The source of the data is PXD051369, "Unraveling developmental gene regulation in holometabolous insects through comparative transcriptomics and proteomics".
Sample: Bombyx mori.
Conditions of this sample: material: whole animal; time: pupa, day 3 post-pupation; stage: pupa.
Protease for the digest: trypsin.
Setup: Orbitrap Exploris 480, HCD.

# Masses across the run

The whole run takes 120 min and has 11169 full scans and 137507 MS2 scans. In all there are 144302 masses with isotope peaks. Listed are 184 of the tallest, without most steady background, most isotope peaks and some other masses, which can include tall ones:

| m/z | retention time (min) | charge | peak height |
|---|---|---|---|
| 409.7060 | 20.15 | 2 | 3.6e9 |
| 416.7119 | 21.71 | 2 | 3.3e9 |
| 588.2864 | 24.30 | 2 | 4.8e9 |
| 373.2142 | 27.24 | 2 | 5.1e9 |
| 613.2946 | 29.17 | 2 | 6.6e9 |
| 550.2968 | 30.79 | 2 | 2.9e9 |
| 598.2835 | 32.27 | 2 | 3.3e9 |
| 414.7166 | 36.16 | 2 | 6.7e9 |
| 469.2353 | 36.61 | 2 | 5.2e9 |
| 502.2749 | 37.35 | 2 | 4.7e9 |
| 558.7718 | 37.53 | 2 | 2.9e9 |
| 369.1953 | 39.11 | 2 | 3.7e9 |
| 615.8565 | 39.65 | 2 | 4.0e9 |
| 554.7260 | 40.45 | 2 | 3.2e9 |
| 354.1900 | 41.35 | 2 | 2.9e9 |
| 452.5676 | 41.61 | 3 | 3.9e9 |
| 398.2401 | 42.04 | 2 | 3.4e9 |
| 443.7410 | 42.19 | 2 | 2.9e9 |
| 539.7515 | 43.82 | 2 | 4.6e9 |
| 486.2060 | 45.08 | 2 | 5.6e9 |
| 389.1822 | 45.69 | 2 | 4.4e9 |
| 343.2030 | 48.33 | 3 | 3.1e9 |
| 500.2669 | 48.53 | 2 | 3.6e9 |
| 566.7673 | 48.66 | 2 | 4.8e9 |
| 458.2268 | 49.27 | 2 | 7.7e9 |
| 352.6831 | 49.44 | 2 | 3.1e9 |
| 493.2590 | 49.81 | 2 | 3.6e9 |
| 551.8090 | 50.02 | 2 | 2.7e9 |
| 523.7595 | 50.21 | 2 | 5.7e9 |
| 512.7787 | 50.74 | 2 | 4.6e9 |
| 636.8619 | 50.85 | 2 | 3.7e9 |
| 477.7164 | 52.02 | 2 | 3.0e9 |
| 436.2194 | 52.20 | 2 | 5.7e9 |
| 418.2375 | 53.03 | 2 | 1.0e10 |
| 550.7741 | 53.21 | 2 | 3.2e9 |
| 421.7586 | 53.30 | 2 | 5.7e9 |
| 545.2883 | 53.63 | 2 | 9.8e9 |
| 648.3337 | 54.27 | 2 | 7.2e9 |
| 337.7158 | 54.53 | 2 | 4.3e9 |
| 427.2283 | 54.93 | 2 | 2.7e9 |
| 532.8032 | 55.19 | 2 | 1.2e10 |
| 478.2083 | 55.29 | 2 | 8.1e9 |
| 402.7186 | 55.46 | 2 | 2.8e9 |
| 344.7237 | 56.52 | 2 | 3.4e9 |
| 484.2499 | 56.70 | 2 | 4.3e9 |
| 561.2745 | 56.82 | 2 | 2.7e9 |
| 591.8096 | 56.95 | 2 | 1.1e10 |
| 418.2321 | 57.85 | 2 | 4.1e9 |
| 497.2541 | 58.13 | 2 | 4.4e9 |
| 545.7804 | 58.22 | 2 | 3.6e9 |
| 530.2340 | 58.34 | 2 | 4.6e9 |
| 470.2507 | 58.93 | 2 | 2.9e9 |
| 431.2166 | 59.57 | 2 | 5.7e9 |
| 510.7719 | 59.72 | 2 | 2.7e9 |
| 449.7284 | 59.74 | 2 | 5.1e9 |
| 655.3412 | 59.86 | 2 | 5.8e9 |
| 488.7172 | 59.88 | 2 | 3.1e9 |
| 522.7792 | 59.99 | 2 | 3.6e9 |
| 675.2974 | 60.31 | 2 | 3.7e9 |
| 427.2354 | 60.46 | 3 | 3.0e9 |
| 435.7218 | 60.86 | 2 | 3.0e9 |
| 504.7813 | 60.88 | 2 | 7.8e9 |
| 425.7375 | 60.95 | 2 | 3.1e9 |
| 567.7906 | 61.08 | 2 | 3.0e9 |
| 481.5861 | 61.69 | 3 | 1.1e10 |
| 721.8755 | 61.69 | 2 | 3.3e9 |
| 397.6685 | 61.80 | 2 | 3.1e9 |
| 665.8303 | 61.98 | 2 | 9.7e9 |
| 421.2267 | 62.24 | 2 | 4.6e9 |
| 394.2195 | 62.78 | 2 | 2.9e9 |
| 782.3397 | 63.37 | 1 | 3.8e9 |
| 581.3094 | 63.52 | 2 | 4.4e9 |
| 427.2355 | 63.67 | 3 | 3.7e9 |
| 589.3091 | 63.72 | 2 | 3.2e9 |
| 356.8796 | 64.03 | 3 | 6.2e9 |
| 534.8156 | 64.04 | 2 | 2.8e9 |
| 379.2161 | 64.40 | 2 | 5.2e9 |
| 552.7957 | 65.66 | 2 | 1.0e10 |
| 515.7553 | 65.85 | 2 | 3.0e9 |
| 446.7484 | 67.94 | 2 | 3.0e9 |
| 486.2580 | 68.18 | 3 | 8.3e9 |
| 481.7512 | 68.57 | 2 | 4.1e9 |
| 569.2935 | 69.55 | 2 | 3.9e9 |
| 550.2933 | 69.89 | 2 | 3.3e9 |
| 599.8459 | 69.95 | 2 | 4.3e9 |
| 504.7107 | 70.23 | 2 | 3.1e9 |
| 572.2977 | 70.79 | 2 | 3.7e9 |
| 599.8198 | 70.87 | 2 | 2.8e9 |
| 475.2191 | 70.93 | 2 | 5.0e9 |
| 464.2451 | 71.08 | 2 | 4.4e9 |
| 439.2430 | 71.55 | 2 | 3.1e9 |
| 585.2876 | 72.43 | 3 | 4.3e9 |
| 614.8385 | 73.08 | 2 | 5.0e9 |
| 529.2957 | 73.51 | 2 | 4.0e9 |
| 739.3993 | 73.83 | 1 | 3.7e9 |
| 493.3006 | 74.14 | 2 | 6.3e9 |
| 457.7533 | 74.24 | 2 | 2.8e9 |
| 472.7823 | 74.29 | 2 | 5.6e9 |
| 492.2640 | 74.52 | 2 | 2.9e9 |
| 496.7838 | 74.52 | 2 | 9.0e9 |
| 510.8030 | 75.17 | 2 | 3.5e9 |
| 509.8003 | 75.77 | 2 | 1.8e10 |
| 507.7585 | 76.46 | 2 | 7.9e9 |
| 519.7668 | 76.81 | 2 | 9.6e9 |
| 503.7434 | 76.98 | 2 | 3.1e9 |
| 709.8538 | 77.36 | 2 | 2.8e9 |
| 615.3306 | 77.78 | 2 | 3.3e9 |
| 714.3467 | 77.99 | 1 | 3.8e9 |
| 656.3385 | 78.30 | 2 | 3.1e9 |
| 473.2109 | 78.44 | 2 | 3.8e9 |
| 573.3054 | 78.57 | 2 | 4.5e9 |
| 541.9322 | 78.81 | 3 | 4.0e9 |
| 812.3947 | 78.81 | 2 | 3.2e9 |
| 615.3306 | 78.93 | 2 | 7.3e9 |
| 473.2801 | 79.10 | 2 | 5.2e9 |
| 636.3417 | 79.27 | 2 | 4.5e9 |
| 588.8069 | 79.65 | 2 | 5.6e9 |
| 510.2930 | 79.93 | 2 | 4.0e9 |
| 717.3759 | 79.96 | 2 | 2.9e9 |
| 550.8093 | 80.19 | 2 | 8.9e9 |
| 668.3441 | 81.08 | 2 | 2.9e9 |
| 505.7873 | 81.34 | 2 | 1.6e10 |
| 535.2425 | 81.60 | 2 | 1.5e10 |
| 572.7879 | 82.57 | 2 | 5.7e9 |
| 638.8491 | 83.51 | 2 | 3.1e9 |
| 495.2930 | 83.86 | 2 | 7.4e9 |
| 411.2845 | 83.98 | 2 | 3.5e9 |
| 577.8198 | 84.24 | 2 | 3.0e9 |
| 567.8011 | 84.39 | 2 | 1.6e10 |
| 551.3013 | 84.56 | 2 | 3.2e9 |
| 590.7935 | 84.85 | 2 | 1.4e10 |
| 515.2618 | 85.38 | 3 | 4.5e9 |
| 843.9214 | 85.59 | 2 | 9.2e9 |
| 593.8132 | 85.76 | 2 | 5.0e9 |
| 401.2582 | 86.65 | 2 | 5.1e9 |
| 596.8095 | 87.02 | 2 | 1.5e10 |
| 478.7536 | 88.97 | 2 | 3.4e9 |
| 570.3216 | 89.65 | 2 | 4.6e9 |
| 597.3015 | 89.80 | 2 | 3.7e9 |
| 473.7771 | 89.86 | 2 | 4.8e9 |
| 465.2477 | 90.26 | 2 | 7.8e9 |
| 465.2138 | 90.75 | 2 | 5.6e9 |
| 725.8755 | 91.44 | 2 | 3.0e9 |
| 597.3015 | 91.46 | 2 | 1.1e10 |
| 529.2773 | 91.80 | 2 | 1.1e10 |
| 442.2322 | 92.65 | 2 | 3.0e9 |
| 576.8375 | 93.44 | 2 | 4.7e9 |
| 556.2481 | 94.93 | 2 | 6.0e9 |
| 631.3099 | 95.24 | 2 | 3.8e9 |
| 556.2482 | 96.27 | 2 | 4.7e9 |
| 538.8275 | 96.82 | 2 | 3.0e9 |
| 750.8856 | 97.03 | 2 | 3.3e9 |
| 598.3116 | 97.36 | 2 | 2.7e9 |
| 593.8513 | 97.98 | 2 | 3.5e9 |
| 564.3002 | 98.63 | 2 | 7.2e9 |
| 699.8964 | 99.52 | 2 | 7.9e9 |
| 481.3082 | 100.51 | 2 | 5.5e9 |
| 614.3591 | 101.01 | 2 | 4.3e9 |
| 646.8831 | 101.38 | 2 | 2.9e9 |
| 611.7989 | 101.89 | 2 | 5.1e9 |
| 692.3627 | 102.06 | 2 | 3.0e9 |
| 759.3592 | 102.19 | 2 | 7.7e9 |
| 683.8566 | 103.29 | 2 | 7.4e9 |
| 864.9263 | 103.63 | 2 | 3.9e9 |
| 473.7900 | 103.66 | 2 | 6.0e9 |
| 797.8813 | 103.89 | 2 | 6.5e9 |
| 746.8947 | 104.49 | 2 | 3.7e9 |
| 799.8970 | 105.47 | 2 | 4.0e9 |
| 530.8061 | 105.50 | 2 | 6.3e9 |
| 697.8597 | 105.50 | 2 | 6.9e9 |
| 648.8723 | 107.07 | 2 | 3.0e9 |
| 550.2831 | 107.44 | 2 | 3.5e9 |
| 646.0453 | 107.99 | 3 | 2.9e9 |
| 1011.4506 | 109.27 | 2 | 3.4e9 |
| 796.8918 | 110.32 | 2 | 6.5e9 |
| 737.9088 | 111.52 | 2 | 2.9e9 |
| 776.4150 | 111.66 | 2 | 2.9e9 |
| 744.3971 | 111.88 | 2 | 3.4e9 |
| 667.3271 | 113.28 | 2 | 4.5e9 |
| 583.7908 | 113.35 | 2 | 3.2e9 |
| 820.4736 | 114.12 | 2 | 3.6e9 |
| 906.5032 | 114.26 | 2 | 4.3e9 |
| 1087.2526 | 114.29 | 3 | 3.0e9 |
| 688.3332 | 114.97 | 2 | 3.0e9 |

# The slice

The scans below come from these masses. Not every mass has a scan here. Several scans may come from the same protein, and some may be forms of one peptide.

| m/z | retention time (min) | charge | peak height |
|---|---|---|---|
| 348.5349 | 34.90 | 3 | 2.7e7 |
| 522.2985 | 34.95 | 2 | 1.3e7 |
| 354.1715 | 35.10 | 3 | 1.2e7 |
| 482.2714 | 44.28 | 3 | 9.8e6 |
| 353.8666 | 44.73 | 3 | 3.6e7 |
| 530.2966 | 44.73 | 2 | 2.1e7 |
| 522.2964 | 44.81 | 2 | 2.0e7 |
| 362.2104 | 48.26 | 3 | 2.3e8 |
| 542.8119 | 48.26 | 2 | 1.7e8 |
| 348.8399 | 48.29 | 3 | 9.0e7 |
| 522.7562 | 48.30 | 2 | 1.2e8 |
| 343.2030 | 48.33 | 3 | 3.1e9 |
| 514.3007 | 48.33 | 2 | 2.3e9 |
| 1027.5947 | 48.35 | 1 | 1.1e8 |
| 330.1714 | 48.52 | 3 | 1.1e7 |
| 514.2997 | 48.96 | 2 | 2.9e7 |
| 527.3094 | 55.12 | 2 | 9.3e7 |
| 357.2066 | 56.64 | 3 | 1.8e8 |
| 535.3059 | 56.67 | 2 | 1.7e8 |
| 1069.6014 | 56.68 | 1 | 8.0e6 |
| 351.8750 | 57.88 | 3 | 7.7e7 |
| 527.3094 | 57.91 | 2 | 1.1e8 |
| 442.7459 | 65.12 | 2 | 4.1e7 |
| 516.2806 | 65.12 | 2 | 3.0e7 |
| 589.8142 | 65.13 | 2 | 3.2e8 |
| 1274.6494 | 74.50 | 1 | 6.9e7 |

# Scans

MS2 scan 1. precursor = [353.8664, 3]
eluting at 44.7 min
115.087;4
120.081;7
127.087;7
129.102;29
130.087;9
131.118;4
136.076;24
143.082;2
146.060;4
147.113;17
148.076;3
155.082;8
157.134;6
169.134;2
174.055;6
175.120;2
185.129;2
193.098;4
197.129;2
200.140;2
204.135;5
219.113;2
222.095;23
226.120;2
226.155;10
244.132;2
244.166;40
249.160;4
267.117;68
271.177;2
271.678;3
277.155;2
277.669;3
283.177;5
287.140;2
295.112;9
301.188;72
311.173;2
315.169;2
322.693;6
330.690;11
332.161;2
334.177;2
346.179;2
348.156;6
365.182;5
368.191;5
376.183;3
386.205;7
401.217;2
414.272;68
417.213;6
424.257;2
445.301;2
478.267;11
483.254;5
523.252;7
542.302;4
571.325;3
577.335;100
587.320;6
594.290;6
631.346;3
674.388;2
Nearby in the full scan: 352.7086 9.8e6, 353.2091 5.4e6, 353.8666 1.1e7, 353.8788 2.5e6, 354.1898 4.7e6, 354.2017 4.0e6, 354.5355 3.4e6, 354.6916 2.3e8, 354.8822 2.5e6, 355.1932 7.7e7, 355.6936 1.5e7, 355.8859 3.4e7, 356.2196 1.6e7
Annotated peaks:
  147.113 y1
  365.182 y2
  478.267 y3
  577.335 y4
  674.388 y5
  143.082 b2
  271.177 b3
  386.205 b4
  483.254 b5
  129.102 y1-H2O
  130.087 y1-NH3
  348.156 y2-NH3
  127.087 b3-H2O++
  368.191 b4-H2O
  115.087 a2
  315.169 internal AKD
Putative peptide: AAKDPVLW[Dioxidation]K [90%]
Protein: Sex-specific storage-protein 1 (SP1, P09179)

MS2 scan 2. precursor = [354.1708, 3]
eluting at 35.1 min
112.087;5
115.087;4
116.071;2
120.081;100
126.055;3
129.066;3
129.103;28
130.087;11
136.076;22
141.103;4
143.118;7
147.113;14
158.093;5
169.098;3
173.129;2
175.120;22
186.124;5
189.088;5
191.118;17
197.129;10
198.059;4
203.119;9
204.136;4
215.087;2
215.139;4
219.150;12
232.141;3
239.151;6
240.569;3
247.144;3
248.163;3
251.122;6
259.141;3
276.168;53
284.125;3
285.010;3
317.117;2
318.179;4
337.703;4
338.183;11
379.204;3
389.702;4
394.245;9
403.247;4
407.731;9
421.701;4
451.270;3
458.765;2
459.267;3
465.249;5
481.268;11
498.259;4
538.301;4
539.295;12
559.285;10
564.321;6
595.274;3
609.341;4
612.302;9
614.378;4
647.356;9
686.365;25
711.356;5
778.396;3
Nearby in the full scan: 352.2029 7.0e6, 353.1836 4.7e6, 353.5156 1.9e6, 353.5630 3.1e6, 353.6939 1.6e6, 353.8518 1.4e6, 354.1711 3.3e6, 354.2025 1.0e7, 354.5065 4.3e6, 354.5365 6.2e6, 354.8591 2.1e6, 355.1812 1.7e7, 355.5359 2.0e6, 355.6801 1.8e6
Annotated peaks:
  147.113 y1
  248.163 y2
  379.204 y3
  564.321 y4
  711.356 y5
  421.701 y6++
  129.103 y1-H2O
  130.087 y1-NH3
  116.071 y2-NH3++
  647.356 y5-CH4SO
  778.396 y6-CH4SO
  389.702 y6-CH4SO++
  191.118 a2
  120.081 immonium F
Putative peptide: AFMM[Oxidation]K[Carbamidomethyl]MTK [70%]; alternatively something else [30%]
Protein: Sex-specific storage-protein 1 (SP1, P09179), if the peptide is right

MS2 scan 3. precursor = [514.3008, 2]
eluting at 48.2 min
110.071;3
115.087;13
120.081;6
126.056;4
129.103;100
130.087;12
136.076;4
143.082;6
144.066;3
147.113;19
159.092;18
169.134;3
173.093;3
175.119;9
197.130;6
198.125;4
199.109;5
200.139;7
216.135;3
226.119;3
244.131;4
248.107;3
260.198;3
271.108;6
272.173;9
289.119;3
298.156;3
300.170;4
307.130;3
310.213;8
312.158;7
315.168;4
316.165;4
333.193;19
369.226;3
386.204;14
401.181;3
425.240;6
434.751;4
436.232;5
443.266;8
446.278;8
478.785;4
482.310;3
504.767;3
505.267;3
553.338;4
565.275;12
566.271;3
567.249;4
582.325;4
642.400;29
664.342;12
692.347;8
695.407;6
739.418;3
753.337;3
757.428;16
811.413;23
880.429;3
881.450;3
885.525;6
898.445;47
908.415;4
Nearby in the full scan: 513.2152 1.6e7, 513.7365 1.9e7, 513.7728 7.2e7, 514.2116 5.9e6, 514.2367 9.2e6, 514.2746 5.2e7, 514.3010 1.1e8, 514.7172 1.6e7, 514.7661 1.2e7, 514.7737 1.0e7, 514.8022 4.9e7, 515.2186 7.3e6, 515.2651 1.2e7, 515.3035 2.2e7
Relative to scan 1, the neutral mass is about 31.99 Da lighter. Shared peaks include scan 1's b2, b4 and y1. Moved by the same mass: scan 1's y2 to 333.193, y3 to 446.278, y5 to 642.400.
Annotated peaks:
  147.113 y1
  333.193 y2
  446.278 y3
  642.400 y5
  757.428 y6
  885.525 y7
  443.266 y7++
  478.785 y8++
  143.082 b2
  386.204 b4
  582.325 b6
  695.407 b7
  129.103 y1-H2O
  130.087 y1-NH3
  316.165 y2-NH3
  739.418 y6-H2O
  434.751 y7-NH3++
  115.087 a2
  310.213 internal PVL
  312.158 internal DPV
  315.168 internal AKD
  425.240 internal DPVL
  159.092 immonium W
Putative peptide: AAKDPVLWK [99%]
Protein: Sex-specific storage-protein 1 (SP1, P09179)
Likely also present: KSFVENFR (2+, m/z 513.77): y1 175.119, b2 216.135, y3 436.232, y4 565.275, y5 664.342, y6 811.413, y7 898.445

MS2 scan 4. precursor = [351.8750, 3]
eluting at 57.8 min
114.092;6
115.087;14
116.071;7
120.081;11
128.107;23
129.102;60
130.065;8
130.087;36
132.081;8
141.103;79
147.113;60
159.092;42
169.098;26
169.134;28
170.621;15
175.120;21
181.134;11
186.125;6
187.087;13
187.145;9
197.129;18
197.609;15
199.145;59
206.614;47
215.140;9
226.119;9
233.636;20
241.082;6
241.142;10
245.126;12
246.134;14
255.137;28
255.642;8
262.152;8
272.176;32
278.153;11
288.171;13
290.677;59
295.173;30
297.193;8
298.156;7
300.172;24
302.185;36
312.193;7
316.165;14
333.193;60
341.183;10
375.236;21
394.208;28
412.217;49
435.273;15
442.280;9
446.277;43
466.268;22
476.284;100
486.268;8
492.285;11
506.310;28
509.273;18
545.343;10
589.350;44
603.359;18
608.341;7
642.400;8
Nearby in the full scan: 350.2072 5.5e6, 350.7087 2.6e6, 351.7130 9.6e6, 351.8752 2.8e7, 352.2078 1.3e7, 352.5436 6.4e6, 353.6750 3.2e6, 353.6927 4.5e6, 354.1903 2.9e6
Against scan 3, this peptide measures about 26.02 Da heavier. Recurring here: that scan's y1, y2, y3 and y5. Shifted by that mass: that scan's b2 to 169.098, b4 to 412.217, b6 to 608.341.
Annotated peaks:
  147.113 y1
  333.193 y2
  446.277 y3
  545.343 y4
  642.400 y5
  169.098 b2
  297.193 b3
  412.217 b4
  206.614 b4++
  509.273 b5
  255.137 b5++
  608.341 b6
  129.102 y1-H2O
  130.087 y1-NH3
  316.165 y2-NH3
  394.208 b4-H2O
  197.609 b4-H2O++
  246.134 b5-H2O++
  141.103 a2
  341.183 internal KDP
  159.092 immonium W
Putative peptide: [Delta:H(2)C(2)]-AAKDPVLWK [75%]; alternatively something else [25%]
Protein: Sex-specific storage-protein 1 (SP1, P09179), if the peptide is right

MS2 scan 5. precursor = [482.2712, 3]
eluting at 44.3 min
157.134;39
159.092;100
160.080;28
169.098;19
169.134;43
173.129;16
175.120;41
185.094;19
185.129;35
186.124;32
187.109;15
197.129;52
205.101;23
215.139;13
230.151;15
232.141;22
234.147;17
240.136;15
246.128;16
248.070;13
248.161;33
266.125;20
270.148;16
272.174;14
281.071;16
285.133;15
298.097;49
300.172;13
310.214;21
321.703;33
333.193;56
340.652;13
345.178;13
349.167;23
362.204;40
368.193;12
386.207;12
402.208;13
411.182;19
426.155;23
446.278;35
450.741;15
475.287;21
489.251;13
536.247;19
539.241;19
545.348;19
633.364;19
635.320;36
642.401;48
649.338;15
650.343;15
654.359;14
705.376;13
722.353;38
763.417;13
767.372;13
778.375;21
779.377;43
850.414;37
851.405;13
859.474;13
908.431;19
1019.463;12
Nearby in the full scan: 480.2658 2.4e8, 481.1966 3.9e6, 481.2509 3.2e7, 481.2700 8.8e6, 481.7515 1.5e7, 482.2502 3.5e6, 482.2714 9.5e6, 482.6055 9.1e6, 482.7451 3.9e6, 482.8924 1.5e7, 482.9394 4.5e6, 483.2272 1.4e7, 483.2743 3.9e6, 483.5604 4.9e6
Annotated peaks:
  333.193 y2
  446.278 y3
  545.348 y4
  642.401 y5
  321.703 y5++
  489.251 b4
  402.208 b7++
  205.101 a2
  310.214 internal PVL
  386.207 internal AAKD
  159.092 immonium W
Putative peptide: MTK[Carbamidomethyl]AAKDPVLWK [25%]; alternatively something else [75%]
Protein: Sex-specific storage-protein 1 (SP1, P09179), if the peptide is right

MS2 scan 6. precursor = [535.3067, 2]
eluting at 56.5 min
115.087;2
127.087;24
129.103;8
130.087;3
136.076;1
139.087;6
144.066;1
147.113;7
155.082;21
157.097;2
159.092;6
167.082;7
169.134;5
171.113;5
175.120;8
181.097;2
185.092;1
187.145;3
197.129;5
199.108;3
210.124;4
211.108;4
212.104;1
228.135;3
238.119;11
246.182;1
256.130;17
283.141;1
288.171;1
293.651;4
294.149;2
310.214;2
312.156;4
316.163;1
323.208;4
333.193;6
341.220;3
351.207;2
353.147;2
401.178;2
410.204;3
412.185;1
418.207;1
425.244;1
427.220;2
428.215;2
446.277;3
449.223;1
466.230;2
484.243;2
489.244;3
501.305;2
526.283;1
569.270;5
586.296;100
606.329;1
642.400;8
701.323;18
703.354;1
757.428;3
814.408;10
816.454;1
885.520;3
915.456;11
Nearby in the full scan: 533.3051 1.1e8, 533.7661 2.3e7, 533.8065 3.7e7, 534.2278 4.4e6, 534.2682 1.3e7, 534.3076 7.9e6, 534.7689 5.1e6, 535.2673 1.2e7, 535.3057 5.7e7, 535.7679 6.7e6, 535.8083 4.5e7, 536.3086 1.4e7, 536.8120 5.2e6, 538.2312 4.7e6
Annotated peaks:
  147.113 y1
  333.193 y2
  446.277 y3
  642.400 y5
  757.428 y6
  885.520 y7
  185.092 b2
  428.215 b4
  129.103 y1-H2O
  130.087 y1-NH3
  316.163 y2-NH3
  167.082 b2-H2O
  410.204 b4-H2O
  606.329 b6-H2O
  157.097 a2
  159.092 immonium W
Putative peptide: [Acetyl]-AAKDPVLWK [40%]; alternatively something else [60%]
Protein: Sex-specific storage-protein 1 (SP1, P09179), if the peptide is right

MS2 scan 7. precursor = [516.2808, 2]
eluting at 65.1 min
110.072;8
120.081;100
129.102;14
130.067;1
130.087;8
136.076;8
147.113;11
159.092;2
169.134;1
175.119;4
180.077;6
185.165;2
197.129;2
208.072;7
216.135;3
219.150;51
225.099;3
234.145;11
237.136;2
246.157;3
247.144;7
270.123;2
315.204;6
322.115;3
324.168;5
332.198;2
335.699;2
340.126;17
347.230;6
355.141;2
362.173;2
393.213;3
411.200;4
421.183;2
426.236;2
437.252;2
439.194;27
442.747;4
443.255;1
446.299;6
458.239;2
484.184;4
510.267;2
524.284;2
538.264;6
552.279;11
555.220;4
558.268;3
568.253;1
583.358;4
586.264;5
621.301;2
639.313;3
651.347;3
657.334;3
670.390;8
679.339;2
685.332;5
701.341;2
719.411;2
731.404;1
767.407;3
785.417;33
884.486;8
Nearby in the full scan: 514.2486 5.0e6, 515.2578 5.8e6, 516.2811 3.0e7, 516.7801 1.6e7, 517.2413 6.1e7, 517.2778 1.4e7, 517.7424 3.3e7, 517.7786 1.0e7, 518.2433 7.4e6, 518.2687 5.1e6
Annotated peaks:
  147.113 y1
  234.145 y2
  347.230 y3
  446.299 y4
  583.358 y5
  670.390 y6
  335.699 y6++
  785.417 y7
  393.213 y7++
  884.486 y8
  442.747 y8++
  247.144 b2
  362.173 b3
  586.264 b5
  685.332 b6
  129.102 y1-H2O
  130.087 y1-NH3
  216.135 y2-H2O
  767.407 y7-H2O
  568.253 b5-H2O
  219.150 a2
  558.268 a5
  657.334 a6
  225.099 internal SH
  237.136 internal HV
  322.115 internal DSH-H2O
  324.168 internal SHV
  340.126 internal DSH
  437.252 internal SHVI
  439.194 internal VDSH
  110.072 immonium H
  120.081 immonium F
Putative peptide: FVDSHVISK [99%]
Protein: Sex-specific storage-protein 1 (SP1, P09179)

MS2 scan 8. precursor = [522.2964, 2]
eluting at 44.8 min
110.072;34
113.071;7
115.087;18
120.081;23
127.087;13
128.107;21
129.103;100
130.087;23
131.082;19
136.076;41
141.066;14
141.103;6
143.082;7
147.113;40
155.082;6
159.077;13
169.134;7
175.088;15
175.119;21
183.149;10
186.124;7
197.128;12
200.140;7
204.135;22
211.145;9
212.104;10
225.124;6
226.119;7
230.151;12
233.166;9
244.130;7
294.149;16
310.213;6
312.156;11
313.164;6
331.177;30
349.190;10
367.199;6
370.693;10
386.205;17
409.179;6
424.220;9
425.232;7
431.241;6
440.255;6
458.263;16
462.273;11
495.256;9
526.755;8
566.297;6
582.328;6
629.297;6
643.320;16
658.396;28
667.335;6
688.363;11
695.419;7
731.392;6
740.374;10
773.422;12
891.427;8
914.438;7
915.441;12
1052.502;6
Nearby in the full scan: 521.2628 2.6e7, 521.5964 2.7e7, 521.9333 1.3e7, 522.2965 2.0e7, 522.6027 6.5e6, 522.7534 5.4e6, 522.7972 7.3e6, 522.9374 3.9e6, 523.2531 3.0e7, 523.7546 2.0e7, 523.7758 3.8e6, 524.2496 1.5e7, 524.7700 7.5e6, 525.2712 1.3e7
Against scan 3, the neutral mass is about 15.99 Da heavier. Recurring here: scan 3's b2, b4, b6, b7 and y1. Shifted by that mass: that scan's y2 to 349.190, y3 to 462.273, y5 to 658.396, y6 to 773.422.
Annotated peaks:
  147.113 y1
  349.190 y2
  462.273 y3
  658.396 y5
  773.422 y6
  143.082 b2
  386.205 b4
  582.328 b6
  695.419 b7
  129.103 y1-H2O
  130.087 y1-NH3
  331.177 y2-H2O
  115.087 a2
  310.213 internal PVL
  312.156 internal DPV
  440.255 internal KDPV
Putative peptide: AAKDPVLW[Oxidation]K [90%]
Protein: Sex-specific storage-protein 1 (SP1, P09179)

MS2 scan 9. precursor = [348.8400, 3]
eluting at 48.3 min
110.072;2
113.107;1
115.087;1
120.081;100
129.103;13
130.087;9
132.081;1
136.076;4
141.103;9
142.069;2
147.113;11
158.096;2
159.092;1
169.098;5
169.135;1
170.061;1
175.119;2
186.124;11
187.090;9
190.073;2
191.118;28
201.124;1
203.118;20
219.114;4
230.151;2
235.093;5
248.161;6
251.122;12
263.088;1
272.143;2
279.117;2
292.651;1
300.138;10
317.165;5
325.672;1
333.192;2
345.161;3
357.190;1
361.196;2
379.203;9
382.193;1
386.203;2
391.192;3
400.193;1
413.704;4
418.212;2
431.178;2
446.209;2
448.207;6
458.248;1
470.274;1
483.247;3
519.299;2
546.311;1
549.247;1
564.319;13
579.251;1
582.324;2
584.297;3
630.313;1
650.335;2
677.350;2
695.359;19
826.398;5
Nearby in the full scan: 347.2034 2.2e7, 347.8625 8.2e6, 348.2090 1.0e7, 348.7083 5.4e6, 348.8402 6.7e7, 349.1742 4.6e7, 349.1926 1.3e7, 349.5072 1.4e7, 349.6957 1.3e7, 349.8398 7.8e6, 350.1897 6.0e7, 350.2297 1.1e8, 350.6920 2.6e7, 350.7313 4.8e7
Annotated peaks:
  147.113 y1
  248.161 y2
  379.203 y3
  564.319 y4
  695.359 y5
  826.398 y6
  413.704 y6++
  219.114 b2
  129.103 y1-H2O
  130.087 y1-NH3
  230.151 y2-H2O
  546.311 y4-H2O
  677.350 y5-H2O
  191.118 a2
  235.093 internal MM-CO
  251.122 internal FM-CO
  263.088 internal MM
  279.117 internal FM
  317.165 internal MK[Carbamidomethyl]
  418.212 internal K[Carbamidomethyl]MT
  448.207 internal MMK[Carbamidomethyl]
  579.251 internal MMK[Carbamidomethyl]M
  120.081 immonium F
Putative peptide: AFMMK[Carbamidomethyl]MTK [75%]; alternatively something else [25%]
Protein: Sex-specific storage-protein 1 (SP1, P09179), if the peptide is right

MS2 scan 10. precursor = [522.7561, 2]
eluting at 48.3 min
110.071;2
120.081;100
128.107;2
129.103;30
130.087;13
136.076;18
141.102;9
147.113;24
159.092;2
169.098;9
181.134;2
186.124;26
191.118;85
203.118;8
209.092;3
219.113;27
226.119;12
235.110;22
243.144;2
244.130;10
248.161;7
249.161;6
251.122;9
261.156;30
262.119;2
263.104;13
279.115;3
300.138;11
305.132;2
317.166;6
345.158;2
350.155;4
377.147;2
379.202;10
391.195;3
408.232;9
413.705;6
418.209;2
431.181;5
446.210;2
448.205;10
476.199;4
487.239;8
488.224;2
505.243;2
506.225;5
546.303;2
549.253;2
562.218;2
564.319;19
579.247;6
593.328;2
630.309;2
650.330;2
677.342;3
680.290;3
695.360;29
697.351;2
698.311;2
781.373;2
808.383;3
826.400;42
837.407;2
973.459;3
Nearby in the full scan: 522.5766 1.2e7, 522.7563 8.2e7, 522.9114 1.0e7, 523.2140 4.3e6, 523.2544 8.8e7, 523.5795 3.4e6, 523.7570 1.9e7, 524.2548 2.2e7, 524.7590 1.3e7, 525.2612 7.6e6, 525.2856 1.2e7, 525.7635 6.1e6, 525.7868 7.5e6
Annotated peaks:
  147.113 y1
  248.161 y2
  379.202 y3
  564.319 y4
  695.360 y5
  826.400 y6
  413.705 y6++
  487.239 y7++
  219.113 b2
  350.155 b3
  129.103 y1-H2O
  130.087 y1-NH3
  546.303 y4-H2O
  808.383 y6-H2O
  191.118 a2
  251.122 internal FM-CO
  279.115 internal FM
  317.166 internal MK[Carbamidomethyl]
  448.205 internal MMK[Carbamidomethyl]
  549.253 internal MK[Carbamidomethyl]MT
  579.247 internal MMK[Carbamidomethyl]M
  120.081 immonium F
Putative peptide: AFMMK[Carbamidomethyl]MTK [75%]; alternatively something else [25%]
Protein: Sex-specific storage-protein 1 (SP1, P09179), if the peptide is right

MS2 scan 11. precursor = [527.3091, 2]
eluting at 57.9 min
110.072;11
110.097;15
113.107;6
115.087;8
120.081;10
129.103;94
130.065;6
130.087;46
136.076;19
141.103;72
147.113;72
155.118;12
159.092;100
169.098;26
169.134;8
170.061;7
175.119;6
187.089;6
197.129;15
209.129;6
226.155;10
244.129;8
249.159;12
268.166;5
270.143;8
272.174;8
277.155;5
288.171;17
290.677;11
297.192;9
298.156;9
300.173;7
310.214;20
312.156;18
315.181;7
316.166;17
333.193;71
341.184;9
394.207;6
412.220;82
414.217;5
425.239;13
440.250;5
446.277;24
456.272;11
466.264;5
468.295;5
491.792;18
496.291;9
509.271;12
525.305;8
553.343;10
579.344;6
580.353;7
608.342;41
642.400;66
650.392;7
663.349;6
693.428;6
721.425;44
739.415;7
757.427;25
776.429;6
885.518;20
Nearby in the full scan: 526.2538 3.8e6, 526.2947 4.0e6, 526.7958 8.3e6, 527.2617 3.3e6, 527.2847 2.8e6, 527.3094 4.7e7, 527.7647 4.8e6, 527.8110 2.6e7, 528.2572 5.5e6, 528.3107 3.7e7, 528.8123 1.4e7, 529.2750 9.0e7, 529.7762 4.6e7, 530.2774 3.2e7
Against scan 3, this peptide measures about 26.02 Da heavier. The peaks in common include scan 3's y1, y2, y3, y5, y6 and y7. Shifted by that mass: scan 3's b2 to 169.098, b4 to 412.220, b6 to 608.342, b7 to 721.425.
Annotated peaks:
  147.113 y1
  333.193 y2
  446.277 y3
  642.400 y5
  757.427 y6
  885.518 y7
  169.098 b2
  297.192 b3
  412.220 b4
  509.271 b5
  608.342 b6
  721.425 b7
  129.103 y1-H2O
  130.087 y1-NH3
  315.181 y2-H2O
  316.166 y2-NH3
  739.415 y6-H2O
  394.207 b4-H2O
  141.103 a2
  693.428 a7
  169.134 internal PV-CO
  197.129 internal PV
  244.129 internal KD
  272.174 internal LW-CO
  300.173 internal LW
  310.214 internal PVL
  312.156 internal DPV
  341.184 internal KDP
  425.239 internal DPVL
  440.250 internal KDPV
  496.291 internal PVLW
  159.092 immonium W
Putative peptide: [Delta:H(2)C(2)]-AAKDPVLWK [80%]; alternatively something else [20%]
Protein: Sex-specific storage-protein 1 (SP1, P09179), if the peptide is right

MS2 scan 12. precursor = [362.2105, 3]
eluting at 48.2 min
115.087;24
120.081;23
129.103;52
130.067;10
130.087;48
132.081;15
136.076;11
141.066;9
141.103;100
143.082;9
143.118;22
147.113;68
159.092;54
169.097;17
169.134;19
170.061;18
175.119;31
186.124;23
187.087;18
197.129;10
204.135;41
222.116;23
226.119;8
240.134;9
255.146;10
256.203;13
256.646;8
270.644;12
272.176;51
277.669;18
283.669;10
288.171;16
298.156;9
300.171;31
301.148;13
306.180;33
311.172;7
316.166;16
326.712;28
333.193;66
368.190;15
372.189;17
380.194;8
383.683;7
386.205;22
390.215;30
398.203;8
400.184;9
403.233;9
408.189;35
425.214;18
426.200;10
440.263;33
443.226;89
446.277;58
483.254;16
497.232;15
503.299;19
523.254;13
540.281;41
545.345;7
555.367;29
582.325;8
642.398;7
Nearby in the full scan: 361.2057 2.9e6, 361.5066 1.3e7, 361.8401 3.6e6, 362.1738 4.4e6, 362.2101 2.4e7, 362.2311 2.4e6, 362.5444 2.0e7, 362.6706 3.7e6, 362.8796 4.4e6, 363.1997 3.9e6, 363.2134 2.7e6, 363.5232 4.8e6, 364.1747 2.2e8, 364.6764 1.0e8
Compared with scan 3, the neutral mass is about 57.02 Da heavier. Recurring here: scan 3's b2, y1, y2, y3 and y5. Moved by the same mass: that scan's b4 to 443.226.
Annotated peaks:
  147.113 y1
  333.193 y2
  446.277 y3
  545.345 y4
  642.398 y5
  143.082 b2
  443.226 b4
  222.116 b4++
  540.281 b5
  270.644 b5++
  129.103 y1-H2O
  130.087 y1-NH3
  316.166 y2-NH3
  311.172 b3-NH3
  425.214 b4-H2O
  426.200 b4-NH3
  523.254 b5-NH3
  115.087 a2
  372.189 internal AK[Carbamidomethyl]D
  398.203 internal K[Carbamidomethyl]DP
  159.092 immonium W
Putative peptide: AAK[Carbamidomethyl]DPVLWK [50%]; alternatively [Carbamidomethyl]-AAKDPVLWK [20%]; alternatively something else [30%]
The doubt is over which residue is modified.
Protein: Sex-specific storage-protein 1 (SP1, P09179), if the peptide is right

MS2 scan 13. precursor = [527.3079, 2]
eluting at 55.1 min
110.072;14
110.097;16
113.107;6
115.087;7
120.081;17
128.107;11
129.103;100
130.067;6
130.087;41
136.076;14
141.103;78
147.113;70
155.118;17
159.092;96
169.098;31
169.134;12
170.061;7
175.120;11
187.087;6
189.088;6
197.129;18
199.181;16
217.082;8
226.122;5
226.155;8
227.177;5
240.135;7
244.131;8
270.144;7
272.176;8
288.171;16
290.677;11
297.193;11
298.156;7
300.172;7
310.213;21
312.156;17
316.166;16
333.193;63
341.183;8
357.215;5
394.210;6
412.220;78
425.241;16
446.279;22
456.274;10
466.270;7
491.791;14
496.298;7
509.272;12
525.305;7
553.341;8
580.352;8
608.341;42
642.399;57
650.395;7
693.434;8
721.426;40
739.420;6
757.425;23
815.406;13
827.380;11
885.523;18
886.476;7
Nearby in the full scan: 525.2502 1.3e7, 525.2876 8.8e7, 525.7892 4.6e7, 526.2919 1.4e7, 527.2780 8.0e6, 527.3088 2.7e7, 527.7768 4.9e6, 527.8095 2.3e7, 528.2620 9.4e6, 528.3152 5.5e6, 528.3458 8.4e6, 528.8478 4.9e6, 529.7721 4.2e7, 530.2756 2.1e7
Compared with scan 3, this peptide measures about 26.01 Da heavier. The peaks in common include that scan's y1, y2, y3, y5, y6 and y7. Moved by the same mass: that scan's b2 to 169.098, b4 to 412.220, b6 to 608.341, b7 to 721.426.
Annotated peaks:
  147.113 y1
  333.193 y2
  446.279 y3
  642.399 y5
  757.425 y6
  885.523 y7
  169.098 b2
  297.193 b3
  412.220 b4
  509.272 b5
  608.341 b6
  721.426 b7
  129.103 y1-H2O
  130.087 y1-NH3
  316.166 y2-NH3
  739.420 y6-H2O
  394.210 b4-H2O
  141.103 a2
  693.434 a7
  169.134 internal PV-CO
  197.129 internal PV
  244.131 internal KD
  272.176 internal LW-CO
  300.172 internal LW
  310.213 internal PVL
  312.156 internal DPV
  341.183 internal KDP
  425.241 internal DPVL
  159.092 immonium W
Putative peptide: [Delta:H(2)C(2)]-AAKDPVLWK [80%]; alternatively something else [20%]
Protein: Sex-specific storage-protein 1 (SP1, P09179), if the peptide is right

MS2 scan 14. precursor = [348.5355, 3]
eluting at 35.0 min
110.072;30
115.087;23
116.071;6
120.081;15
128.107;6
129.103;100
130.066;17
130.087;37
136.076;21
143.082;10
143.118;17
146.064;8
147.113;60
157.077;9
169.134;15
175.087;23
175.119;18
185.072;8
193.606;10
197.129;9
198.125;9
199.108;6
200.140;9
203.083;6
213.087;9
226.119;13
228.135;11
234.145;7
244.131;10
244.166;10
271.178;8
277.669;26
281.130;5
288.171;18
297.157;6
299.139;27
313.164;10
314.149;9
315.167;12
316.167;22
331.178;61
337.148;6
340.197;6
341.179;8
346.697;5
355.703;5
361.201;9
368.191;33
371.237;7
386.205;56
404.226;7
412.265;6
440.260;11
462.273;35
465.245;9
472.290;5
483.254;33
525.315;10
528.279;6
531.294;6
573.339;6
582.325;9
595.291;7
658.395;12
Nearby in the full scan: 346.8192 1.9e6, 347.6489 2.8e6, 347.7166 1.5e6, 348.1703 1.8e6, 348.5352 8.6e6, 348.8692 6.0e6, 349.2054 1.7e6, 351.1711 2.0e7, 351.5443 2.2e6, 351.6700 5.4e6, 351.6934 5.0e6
Same neutral mass as scan 8, in a different charge state, but 10 min earlier. The peaks in common include that scan's b2, b4, b6, y1, y3 and y5.
Annotated peaks:
  147.113 y1
  462.273 y3
  658.395 y5
  143.082 b2
  271.178 b3
  386.205 b4
  193.606 b4++
  483.254 b5
  582.325 b6
  129.103 y1-H2O
  130.087 y1-NH3
  331.178 y2-H2O
  368.191 b4-H2O
  465.245 b5-H2O
  115.087 a2
  315.167 internal AKD
Putative peptide: AAKDPVLW[Oxidation]K [70%]; alternatively something else [30%]
Protein: Sex-specific storage-protein 1 (SP1, P09179), if the peptide is right

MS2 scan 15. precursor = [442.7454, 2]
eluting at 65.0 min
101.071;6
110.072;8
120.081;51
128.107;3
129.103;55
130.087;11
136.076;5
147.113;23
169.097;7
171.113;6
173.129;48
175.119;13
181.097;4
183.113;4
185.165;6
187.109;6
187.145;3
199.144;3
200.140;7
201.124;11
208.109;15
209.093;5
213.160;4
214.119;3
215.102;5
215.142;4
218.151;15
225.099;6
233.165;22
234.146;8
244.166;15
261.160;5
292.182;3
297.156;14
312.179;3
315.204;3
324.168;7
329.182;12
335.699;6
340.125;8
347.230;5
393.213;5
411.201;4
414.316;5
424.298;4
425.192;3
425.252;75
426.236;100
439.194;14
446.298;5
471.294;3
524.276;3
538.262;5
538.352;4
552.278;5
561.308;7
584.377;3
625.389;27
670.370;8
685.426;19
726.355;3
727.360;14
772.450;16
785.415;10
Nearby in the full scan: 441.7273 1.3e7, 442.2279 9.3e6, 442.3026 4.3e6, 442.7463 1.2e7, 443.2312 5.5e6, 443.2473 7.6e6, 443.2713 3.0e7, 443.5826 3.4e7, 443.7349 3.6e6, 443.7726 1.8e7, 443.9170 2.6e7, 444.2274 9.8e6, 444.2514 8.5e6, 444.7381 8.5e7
Compared with scan 7, this peptide measures about 147.07 Da lighter. The two peak together, so the shorter may have broken off the longer in the ion source. Recurring here: scan 7's y1, y2, y3, y4, y6++, y7 and y7++. Moved by the same mass: that scan's b3 to 215.102 (b2 here), b5 to 439.194 (b4 here), b6 to 538.262 (b5 here).
Annotated peaks:
  147.113 y1
  234.146 y2
  347.230 y3
  446.298 y4
  292.182 y5++
  335.699 y6++
  785.415 y7
  393.213 y7++
  215.102 b2
  439.194 b4
  538.262 b5
  129.103 y1-H2O
  130.087 y1-NH3
  215.142 y4-NH3++
  187.109 a2
  411.201 a4
  110.072 immonium H
Putative peptide: VDSHVISK [90%]
Protein: Sex-specific storage-protein 1 (SP1, P09179)

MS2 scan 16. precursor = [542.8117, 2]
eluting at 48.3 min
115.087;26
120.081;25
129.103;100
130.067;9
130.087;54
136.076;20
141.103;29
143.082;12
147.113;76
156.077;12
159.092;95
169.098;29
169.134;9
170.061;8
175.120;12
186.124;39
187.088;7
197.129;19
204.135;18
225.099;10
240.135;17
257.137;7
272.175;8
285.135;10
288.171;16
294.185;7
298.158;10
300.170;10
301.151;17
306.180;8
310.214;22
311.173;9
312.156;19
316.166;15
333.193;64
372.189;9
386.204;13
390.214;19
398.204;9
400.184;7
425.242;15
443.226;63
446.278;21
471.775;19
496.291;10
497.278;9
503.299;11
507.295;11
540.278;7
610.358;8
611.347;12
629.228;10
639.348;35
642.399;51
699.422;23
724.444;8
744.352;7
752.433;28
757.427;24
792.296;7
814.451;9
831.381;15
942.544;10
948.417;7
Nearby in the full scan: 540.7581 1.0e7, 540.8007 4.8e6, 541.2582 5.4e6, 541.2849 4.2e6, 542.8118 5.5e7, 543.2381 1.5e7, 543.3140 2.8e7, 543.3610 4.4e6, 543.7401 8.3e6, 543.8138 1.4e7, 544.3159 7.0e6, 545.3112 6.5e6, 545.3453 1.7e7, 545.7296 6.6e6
Against scan 3, the neutral mass is about 57.02 Da heavier. The peaks in common include that scan's b2, y1, y2, y3, y5 and y6. Shifted by that mass, divided by the ion's charge: that scan's b4 to 443.226, b6 to 639.348, b7 to 752.433, y7 to 942.544, y7++ to 471.775.
Annotated peaks:
  147.113 y1
  333.193 y2
  446.278 y3
  642.399 y5
  757.427 y6
  942.544 y7
  471.775 y7++
  507.295 y8++
  143.082 b2
  443.226 b4
  540.278 b5
  639.348 b6
  752.433 b7
  129.103 y1-H2O
  130.087 y1-NH3
  316.166 y2-NH3
  311.173 b3-NH3
  115.087 a2
  169.134 internal PV-CO
  197.129 internal PV
  272.175 internal LW-CO
  300.170 internal LW
  301.151 internal K[Carbamidomethyl]D
  310.214 internal PVL
  312.156 internal DPV
  372.189 internal AK[Carbamidomethyl]D
  398.204 internal K[Carbamidomethyl]DP
  425.242 internal DPVL
  496.291 internal PVLW
  159.092 immonium W
Putative peptide: AAK[Carbamidomethyl]DPVLWK [75%]; alternatively something else [25%]
Protein: Sex-specific storage-protein 1 (SP1, P09179), if the peptide is right

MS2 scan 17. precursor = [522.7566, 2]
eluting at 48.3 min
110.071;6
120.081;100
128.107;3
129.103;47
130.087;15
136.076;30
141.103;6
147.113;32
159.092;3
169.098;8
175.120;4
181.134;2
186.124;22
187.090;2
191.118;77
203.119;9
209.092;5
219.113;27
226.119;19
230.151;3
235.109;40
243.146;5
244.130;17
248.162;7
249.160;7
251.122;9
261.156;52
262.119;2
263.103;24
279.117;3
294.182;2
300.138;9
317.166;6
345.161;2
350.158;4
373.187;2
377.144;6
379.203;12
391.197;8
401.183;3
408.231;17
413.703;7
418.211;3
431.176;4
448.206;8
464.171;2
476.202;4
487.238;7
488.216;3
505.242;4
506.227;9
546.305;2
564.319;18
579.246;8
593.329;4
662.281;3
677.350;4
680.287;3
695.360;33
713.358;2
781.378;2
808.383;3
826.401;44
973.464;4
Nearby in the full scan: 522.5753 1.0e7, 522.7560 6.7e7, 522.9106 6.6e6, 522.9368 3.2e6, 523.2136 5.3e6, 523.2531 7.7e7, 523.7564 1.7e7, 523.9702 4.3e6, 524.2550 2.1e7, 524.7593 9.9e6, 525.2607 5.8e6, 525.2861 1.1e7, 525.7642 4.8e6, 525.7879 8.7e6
Annotated peaks:
  147.113 y1
  248.162 y2
  379.203 y3
  564.319 y4
  695.360 y5
  826.401 y6
  413.703 y6++
  973.464 y7
  487.238 y7++
  219.113 b2
  350.158 b3
  129.103 y1-H2O
  130.087 y1-NH3
  230.151 y2-H2O
  546.305 y4-H2O
  677.350 y5-H2O
  808.383 y6-H2O
  191.118 a2
  251.122 internal FM-CO
  279.117 internal FM
  317.166 internal MK[Carbamidomethyl]
  418.211 internal K[Carbamidomethyl]MT
  448.206 internal MMK[Carbamidomethyl]
  579.246 internal MMK[Carbamidomethyl]M
  120.081 immonium F
Putative peptide: AFMMK[Carbamidomethyl]MTK [75%]; alternatively something else [25%]
Protein: Sex-specific storage-protein 1 (SP1, P09179), if the peptide is right

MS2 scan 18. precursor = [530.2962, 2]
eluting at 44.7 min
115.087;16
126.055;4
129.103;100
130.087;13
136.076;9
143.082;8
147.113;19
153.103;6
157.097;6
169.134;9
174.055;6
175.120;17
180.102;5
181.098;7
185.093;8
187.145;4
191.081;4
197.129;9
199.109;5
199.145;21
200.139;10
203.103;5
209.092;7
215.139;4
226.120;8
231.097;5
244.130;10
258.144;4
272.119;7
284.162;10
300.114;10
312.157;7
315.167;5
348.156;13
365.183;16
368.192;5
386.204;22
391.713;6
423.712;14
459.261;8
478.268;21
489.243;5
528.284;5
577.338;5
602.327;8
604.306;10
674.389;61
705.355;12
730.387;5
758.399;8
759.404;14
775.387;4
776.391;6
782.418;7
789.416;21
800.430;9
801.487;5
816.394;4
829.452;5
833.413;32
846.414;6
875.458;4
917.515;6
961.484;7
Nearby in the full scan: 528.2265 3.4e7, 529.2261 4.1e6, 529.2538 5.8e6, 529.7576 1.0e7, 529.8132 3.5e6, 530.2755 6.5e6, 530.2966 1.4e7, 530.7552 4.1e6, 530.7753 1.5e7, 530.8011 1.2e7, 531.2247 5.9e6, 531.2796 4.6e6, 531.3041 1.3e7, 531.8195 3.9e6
Same neutral mass as scan 1, at another charge and at about the same time. The peaks in common include scan 1's b2, b4, y1, y2, y3, y4 and y5.
Annotated peaks:
  147.113 y1
  365.183 y2
  478.268 y3
  577.338 y4
  674.389 y5
  789.416 y6
  917.515 y7
  459.261 y7++
  143.082 b2
  386.204 b4
  129.103 y1-H2O
  130.087 y1-NH3
  348.156 y2-NH3
  368.192 b4-H2O
  185.093 b4-NH3++
  115.087 a2
  312.157 internal DPV
  315.167 internal AKD
  528.284 internal PVLW[Dioxidation]
Putative peptide: AAKDPVLW[Dioxidation]K [90%]
Protein: Sex-specific storage-protein 1 (SP1, P09179)

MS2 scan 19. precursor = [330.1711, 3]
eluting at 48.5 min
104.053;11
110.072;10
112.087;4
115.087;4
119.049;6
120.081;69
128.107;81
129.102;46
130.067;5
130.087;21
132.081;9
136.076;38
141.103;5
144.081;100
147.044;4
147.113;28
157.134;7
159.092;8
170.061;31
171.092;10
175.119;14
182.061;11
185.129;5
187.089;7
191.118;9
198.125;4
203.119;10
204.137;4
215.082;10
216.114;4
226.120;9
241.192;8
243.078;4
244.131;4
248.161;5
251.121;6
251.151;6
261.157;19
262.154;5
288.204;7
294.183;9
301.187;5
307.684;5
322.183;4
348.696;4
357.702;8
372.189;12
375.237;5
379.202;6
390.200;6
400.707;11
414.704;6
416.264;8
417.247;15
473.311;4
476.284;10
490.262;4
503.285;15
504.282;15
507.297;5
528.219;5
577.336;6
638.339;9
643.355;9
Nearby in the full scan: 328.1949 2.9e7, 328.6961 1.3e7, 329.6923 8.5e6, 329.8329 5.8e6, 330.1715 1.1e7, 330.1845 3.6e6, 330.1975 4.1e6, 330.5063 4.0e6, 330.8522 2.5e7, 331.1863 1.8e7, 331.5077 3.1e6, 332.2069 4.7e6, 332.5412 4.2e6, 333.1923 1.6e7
Annotated peaks:
  147.113 y1
  248.161 y2
  379.202 y3
  507.297 y4
  638.339 y5
  129.102 y1-H2O
  130.087 y1-NH3
  191.118 a2
  104.053 immonium M
  120.081 immonium F
Putative peptide: AFMMKMTK via the M+1 peak [75%]; alternatively something else [25%]
Protein: Sex-specific storage-protein 1 (SP1, P09179), if the peptide is right

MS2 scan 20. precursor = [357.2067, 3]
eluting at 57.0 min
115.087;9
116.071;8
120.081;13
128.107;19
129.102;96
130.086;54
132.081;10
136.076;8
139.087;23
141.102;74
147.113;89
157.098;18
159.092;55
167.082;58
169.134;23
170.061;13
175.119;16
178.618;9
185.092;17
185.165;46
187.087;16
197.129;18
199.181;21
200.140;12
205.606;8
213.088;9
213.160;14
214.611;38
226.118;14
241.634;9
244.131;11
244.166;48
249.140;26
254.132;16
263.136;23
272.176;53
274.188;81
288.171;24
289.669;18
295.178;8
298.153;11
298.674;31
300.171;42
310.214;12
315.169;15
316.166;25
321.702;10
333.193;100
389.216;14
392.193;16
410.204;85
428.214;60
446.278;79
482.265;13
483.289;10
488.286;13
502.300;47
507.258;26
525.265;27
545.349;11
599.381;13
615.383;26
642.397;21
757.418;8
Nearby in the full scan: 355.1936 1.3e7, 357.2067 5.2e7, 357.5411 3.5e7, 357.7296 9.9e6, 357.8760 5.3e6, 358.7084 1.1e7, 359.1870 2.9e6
Relative to scan 3, the neutral mass is about 42.01 Da heavier. Shared peaks include scan 3's y1, y2, y3, y5 and y6. Moved by the same mass: scan 3's b2 to 185.092, b4 to 428.214.
Annotated peaks:
  147.113 y1
  333.193 y2
  446.278 y3
  545.349 y4
  642.397 y5
  321.702 y5++
  757.418 y6
  185.092 b2
  157.098 b3++
  428.214 b4
  214.611 b4++
  525.265 b5
  263.136 b5++
  129.102 y1-H2O
  130.086 y1-NH3
  316.166 y2-NH3
  167.082 b2-H2O
  295.178 b3-H2O
  410.204 b4-H2O
  205.606 b4-H2O++
  507.258 b5-H2O
  254.132 b5-H2O++
  169.134 internal PV-CO
  185.165 internal VL-CO
  197.129 internal PV
  200.140 internal AK
  213.088 internal DP
  213.160 internal VL
  244.131 internal KD
  272.176 internal LW-CO
  300.171 internal LW
  310.214 internal PVL
  315.169 internal AKD
  159.092 immonium W
Putative peptide: [Acetyl]-AAKDPVLWK [90%]
Protein: Sex-specific storage-protein 1 (SP1, P09179)

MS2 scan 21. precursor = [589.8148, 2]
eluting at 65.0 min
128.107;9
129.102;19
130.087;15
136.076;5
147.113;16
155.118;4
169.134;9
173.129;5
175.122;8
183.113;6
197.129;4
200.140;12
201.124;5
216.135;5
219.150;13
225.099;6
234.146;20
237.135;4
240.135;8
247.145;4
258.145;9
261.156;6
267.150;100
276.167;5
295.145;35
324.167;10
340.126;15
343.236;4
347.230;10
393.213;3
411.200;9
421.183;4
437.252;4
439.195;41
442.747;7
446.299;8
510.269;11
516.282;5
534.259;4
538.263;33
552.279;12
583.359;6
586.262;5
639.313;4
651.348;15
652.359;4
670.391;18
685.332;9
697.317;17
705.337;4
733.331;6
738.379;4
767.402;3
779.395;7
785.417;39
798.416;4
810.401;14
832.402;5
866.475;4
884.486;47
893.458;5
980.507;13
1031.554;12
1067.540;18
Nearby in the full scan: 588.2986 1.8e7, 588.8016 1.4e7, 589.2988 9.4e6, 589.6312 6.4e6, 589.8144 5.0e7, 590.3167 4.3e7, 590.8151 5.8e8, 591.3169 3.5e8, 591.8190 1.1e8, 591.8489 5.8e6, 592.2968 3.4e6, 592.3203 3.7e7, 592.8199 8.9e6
Relative to scan 7, the neutral mass is about 147.07 Da heavier. The two peak together, so the shorter may have broken off the longer in the ion source. Recurring here: scan 7's y3, y4, y5, y6, y7, y7++, y8 and y8++. Moved by the same mass: scan 7's b5 to 733.331 (b6 here), b6 to 832.402 (b7 here).
Annotated peaks:
  147.113 y1
  234.146 y2
  347.230 y3
  446.299 y4
  583.359 y5
  670.391 y6
  785.417 y7
  393.213 y7++
  884.486 y8
  442.747 y8++
  1031.554 y9
  516.282 y9++
  295.145 b2
  733.331 b6
  832.402 b7
  129.102 y1-H2O
  130.087 y1-NH3
  216.135 y2-H2O
  767.402 y7-H2O
  866.475 y8-H2O
  267.150 a2
  705.337 a6
  173.129 internal IS-CO
  183.113 internal IS-H2O
  201.124 internal IS
  219.150 internal FV-CO
  225.099 internal SH
  237.135 internal HV
  247.145 internal FV
  324.167 internal SHV
  340.126 internal DSH
  437.252 internal SHVI
  439.195 internal VDSH
Putative peptide: FFVDSHVISK [99%]
Protein: Sex-specific storage-protein 1 (SP1, P09179)

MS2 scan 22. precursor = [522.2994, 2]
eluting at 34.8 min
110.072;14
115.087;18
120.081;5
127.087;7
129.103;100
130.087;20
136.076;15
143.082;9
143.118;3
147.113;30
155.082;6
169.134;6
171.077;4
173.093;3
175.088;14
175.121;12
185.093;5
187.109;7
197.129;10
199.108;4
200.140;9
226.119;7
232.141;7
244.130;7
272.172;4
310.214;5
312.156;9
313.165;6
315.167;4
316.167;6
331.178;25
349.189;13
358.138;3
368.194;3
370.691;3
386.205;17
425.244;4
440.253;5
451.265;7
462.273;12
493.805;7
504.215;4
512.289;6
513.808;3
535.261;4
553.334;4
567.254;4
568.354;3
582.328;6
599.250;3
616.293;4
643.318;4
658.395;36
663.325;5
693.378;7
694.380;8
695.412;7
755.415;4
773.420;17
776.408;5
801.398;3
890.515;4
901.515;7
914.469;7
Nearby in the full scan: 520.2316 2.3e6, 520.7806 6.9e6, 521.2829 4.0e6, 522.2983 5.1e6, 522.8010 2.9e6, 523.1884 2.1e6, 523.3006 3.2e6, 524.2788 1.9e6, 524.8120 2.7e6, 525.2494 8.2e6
Same precursor as scan 8, but 10 min earlier. The peaks in common include scan 8's b4, b6, b7, y1, y2, y3, y5 and y6.
Annotated peaks:
  147.113 y1
  349.189 y2
  462.273 y3
  658.395 y5
  773.420 y6
  901.515 y7
  451.265 y7++
  143.082 b2
  386.205 b4
  582.328 b6
  695.412 b7
  129.103 y1-H2O
  130.087 y1-NH3
  331.178 y2-H2O
  755.415 y6-H2O
  368.194 b4-H2O
  185.093 b4-NH3++
  115.087 a2
  310.214 internal PVL
  312.156 internal DPV
  315.167 internal AKD
  425.244 internal DPVL
  440.253 internal KDPV
  512.289 internal PVLW[Oxidation]
Putative peptide: AAKDPVLW[Oxidation]K [90%]
Protein: Sex-specific storage-protein 1 (SP1, P09179)

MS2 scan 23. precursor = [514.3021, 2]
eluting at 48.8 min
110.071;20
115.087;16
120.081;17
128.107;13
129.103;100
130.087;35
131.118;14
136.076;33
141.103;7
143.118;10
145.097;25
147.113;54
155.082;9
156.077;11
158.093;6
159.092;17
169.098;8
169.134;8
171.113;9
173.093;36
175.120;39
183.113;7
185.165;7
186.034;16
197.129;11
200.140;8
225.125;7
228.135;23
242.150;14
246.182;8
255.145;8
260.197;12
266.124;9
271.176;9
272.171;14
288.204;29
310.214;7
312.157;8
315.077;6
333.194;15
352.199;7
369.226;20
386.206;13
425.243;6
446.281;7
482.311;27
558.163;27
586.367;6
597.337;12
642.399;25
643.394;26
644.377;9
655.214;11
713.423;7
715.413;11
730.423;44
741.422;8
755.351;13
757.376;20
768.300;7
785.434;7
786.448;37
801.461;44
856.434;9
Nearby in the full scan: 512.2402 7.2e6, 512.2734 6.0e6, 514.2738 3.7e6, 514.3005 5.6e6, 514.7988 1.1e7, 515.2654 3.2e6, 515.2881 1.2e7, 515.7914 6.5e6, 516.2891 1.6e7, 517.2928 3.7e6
The same precursor as scan 3. The peaks in common include that scan's b4, y1, y2, y3 and y5.
Annotated peaks:
  147.113 y1
  333.194 y2
  446.281 y3
  642.399 y5
  271.176 b3
  386.206 b4
  129.103 y1-H2O
  130.087 y1-NH3
  115.087 a2
  159.092 immonium W
Putative peptide: AAKDPVLWK [85%]; alternatively something else [15%]
Protein: Sex-specific storage-protein 1 (SP1, P09179)

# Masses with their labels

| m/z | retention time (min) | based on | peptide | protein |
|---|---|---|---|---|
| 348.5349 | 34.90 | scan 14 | AAKDPVLW[Oxidation]K (uncertain) | SP1, if the peptide is right |
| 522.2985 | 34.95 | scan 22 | AAKDPVLW[Oxidation]K | SP1 |
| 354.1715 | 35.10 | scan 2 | AFMM[Oxidation]K[Carbamidomethyl]MTK (uncertain) | SP1, if the peptide is right |
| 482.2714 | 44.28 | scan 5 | MTK[Carbamidomethyl]AAKDPVLWK (only a guess) | SP1, if the peptide is right |
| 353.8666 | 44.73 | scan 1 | AAKDPVLW[Dioxidation]K | SP1 |
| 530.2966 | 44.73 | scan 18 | AAKDPVLW[Dioxidation]K | SP1 |
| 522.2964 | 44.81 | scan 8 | AAKDPVLW[Oxidation]K | SP1 |
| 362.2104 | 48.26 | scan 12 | AAK[Carbamidomethyl]DPVLWK (uncertain) | SP1, if the peptide is right |
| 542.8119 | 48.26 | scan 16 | AAK[Carbamidomethyl]DPVLWK (uncertain) | SP1, if the peptide is right |
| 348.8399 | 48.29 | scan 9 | AFMMK[Carbamidomethyl]MTK (uncertain) | SP1, if the peptide is right |
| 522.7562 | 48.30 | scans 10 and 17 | AFMMK[Carbamidomethyl]MTK (uncertain) | SP1, if the peptide is right |
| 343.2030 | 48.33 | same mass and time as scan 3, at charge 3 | AAKDPVLWK | SP1 |
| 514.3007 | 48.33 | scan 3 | AAKDPVLWK | SP1 |
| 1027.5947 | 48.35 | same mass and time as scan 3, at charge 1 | AAKDPVLWK | SP1 |
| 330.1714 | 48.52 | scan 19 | AFMMKMTK via the M+1 peak (uncertain) | SP1, if the peptide is right |
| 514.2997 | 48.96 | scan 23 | AAKDPVLWK | SP1 |
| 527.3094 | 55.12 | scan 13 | [Delta:H(2)C(2)]-AAKDPVLWK (uncertain) | SP1, if the peptide is right |
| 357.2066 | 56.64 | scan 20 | [Acetyl]-AAKDPVLWK | SP1 |
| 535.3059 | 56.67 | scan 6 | [Acetyl]-AAKDPVLWK (only a guess) | SP1, if the peptide is right |
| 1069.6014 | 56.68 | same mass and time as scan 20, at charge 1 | [Acetyl]-AAKDPVLWK | SP1 |
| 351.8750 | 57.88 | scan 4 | [Delta:H(2)C(2)]-AAKDPVLWK (uncertain) | SP1, if the peptide is right |
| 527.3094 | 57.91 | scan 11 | [Delta:H(2)C(2)]-AAKDPVLWK (uncertain) | SP1, if the peptide is right |
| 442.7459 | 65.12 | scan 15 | VDSHVISK | SP1 |
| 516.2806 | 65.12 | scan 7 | FVDSHVISK | SP1 |
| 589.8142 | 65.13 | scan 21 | FFVDSHVISK | SP1 |
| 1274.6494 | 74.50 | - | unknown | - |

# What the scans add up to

- Scans 1, 3, 7, 8, 15, 18, 20, 21, 22 and 23: 4 peptides of Sex-specific storage-protein 1 (SP1, P09179). These scans cover residues 172-181 and 190-198 of its 747 residues. Scans 2, 4, 5, 6, 9, 10, 11, 12, 13, 14, 16, 17 and 19 may belong here too.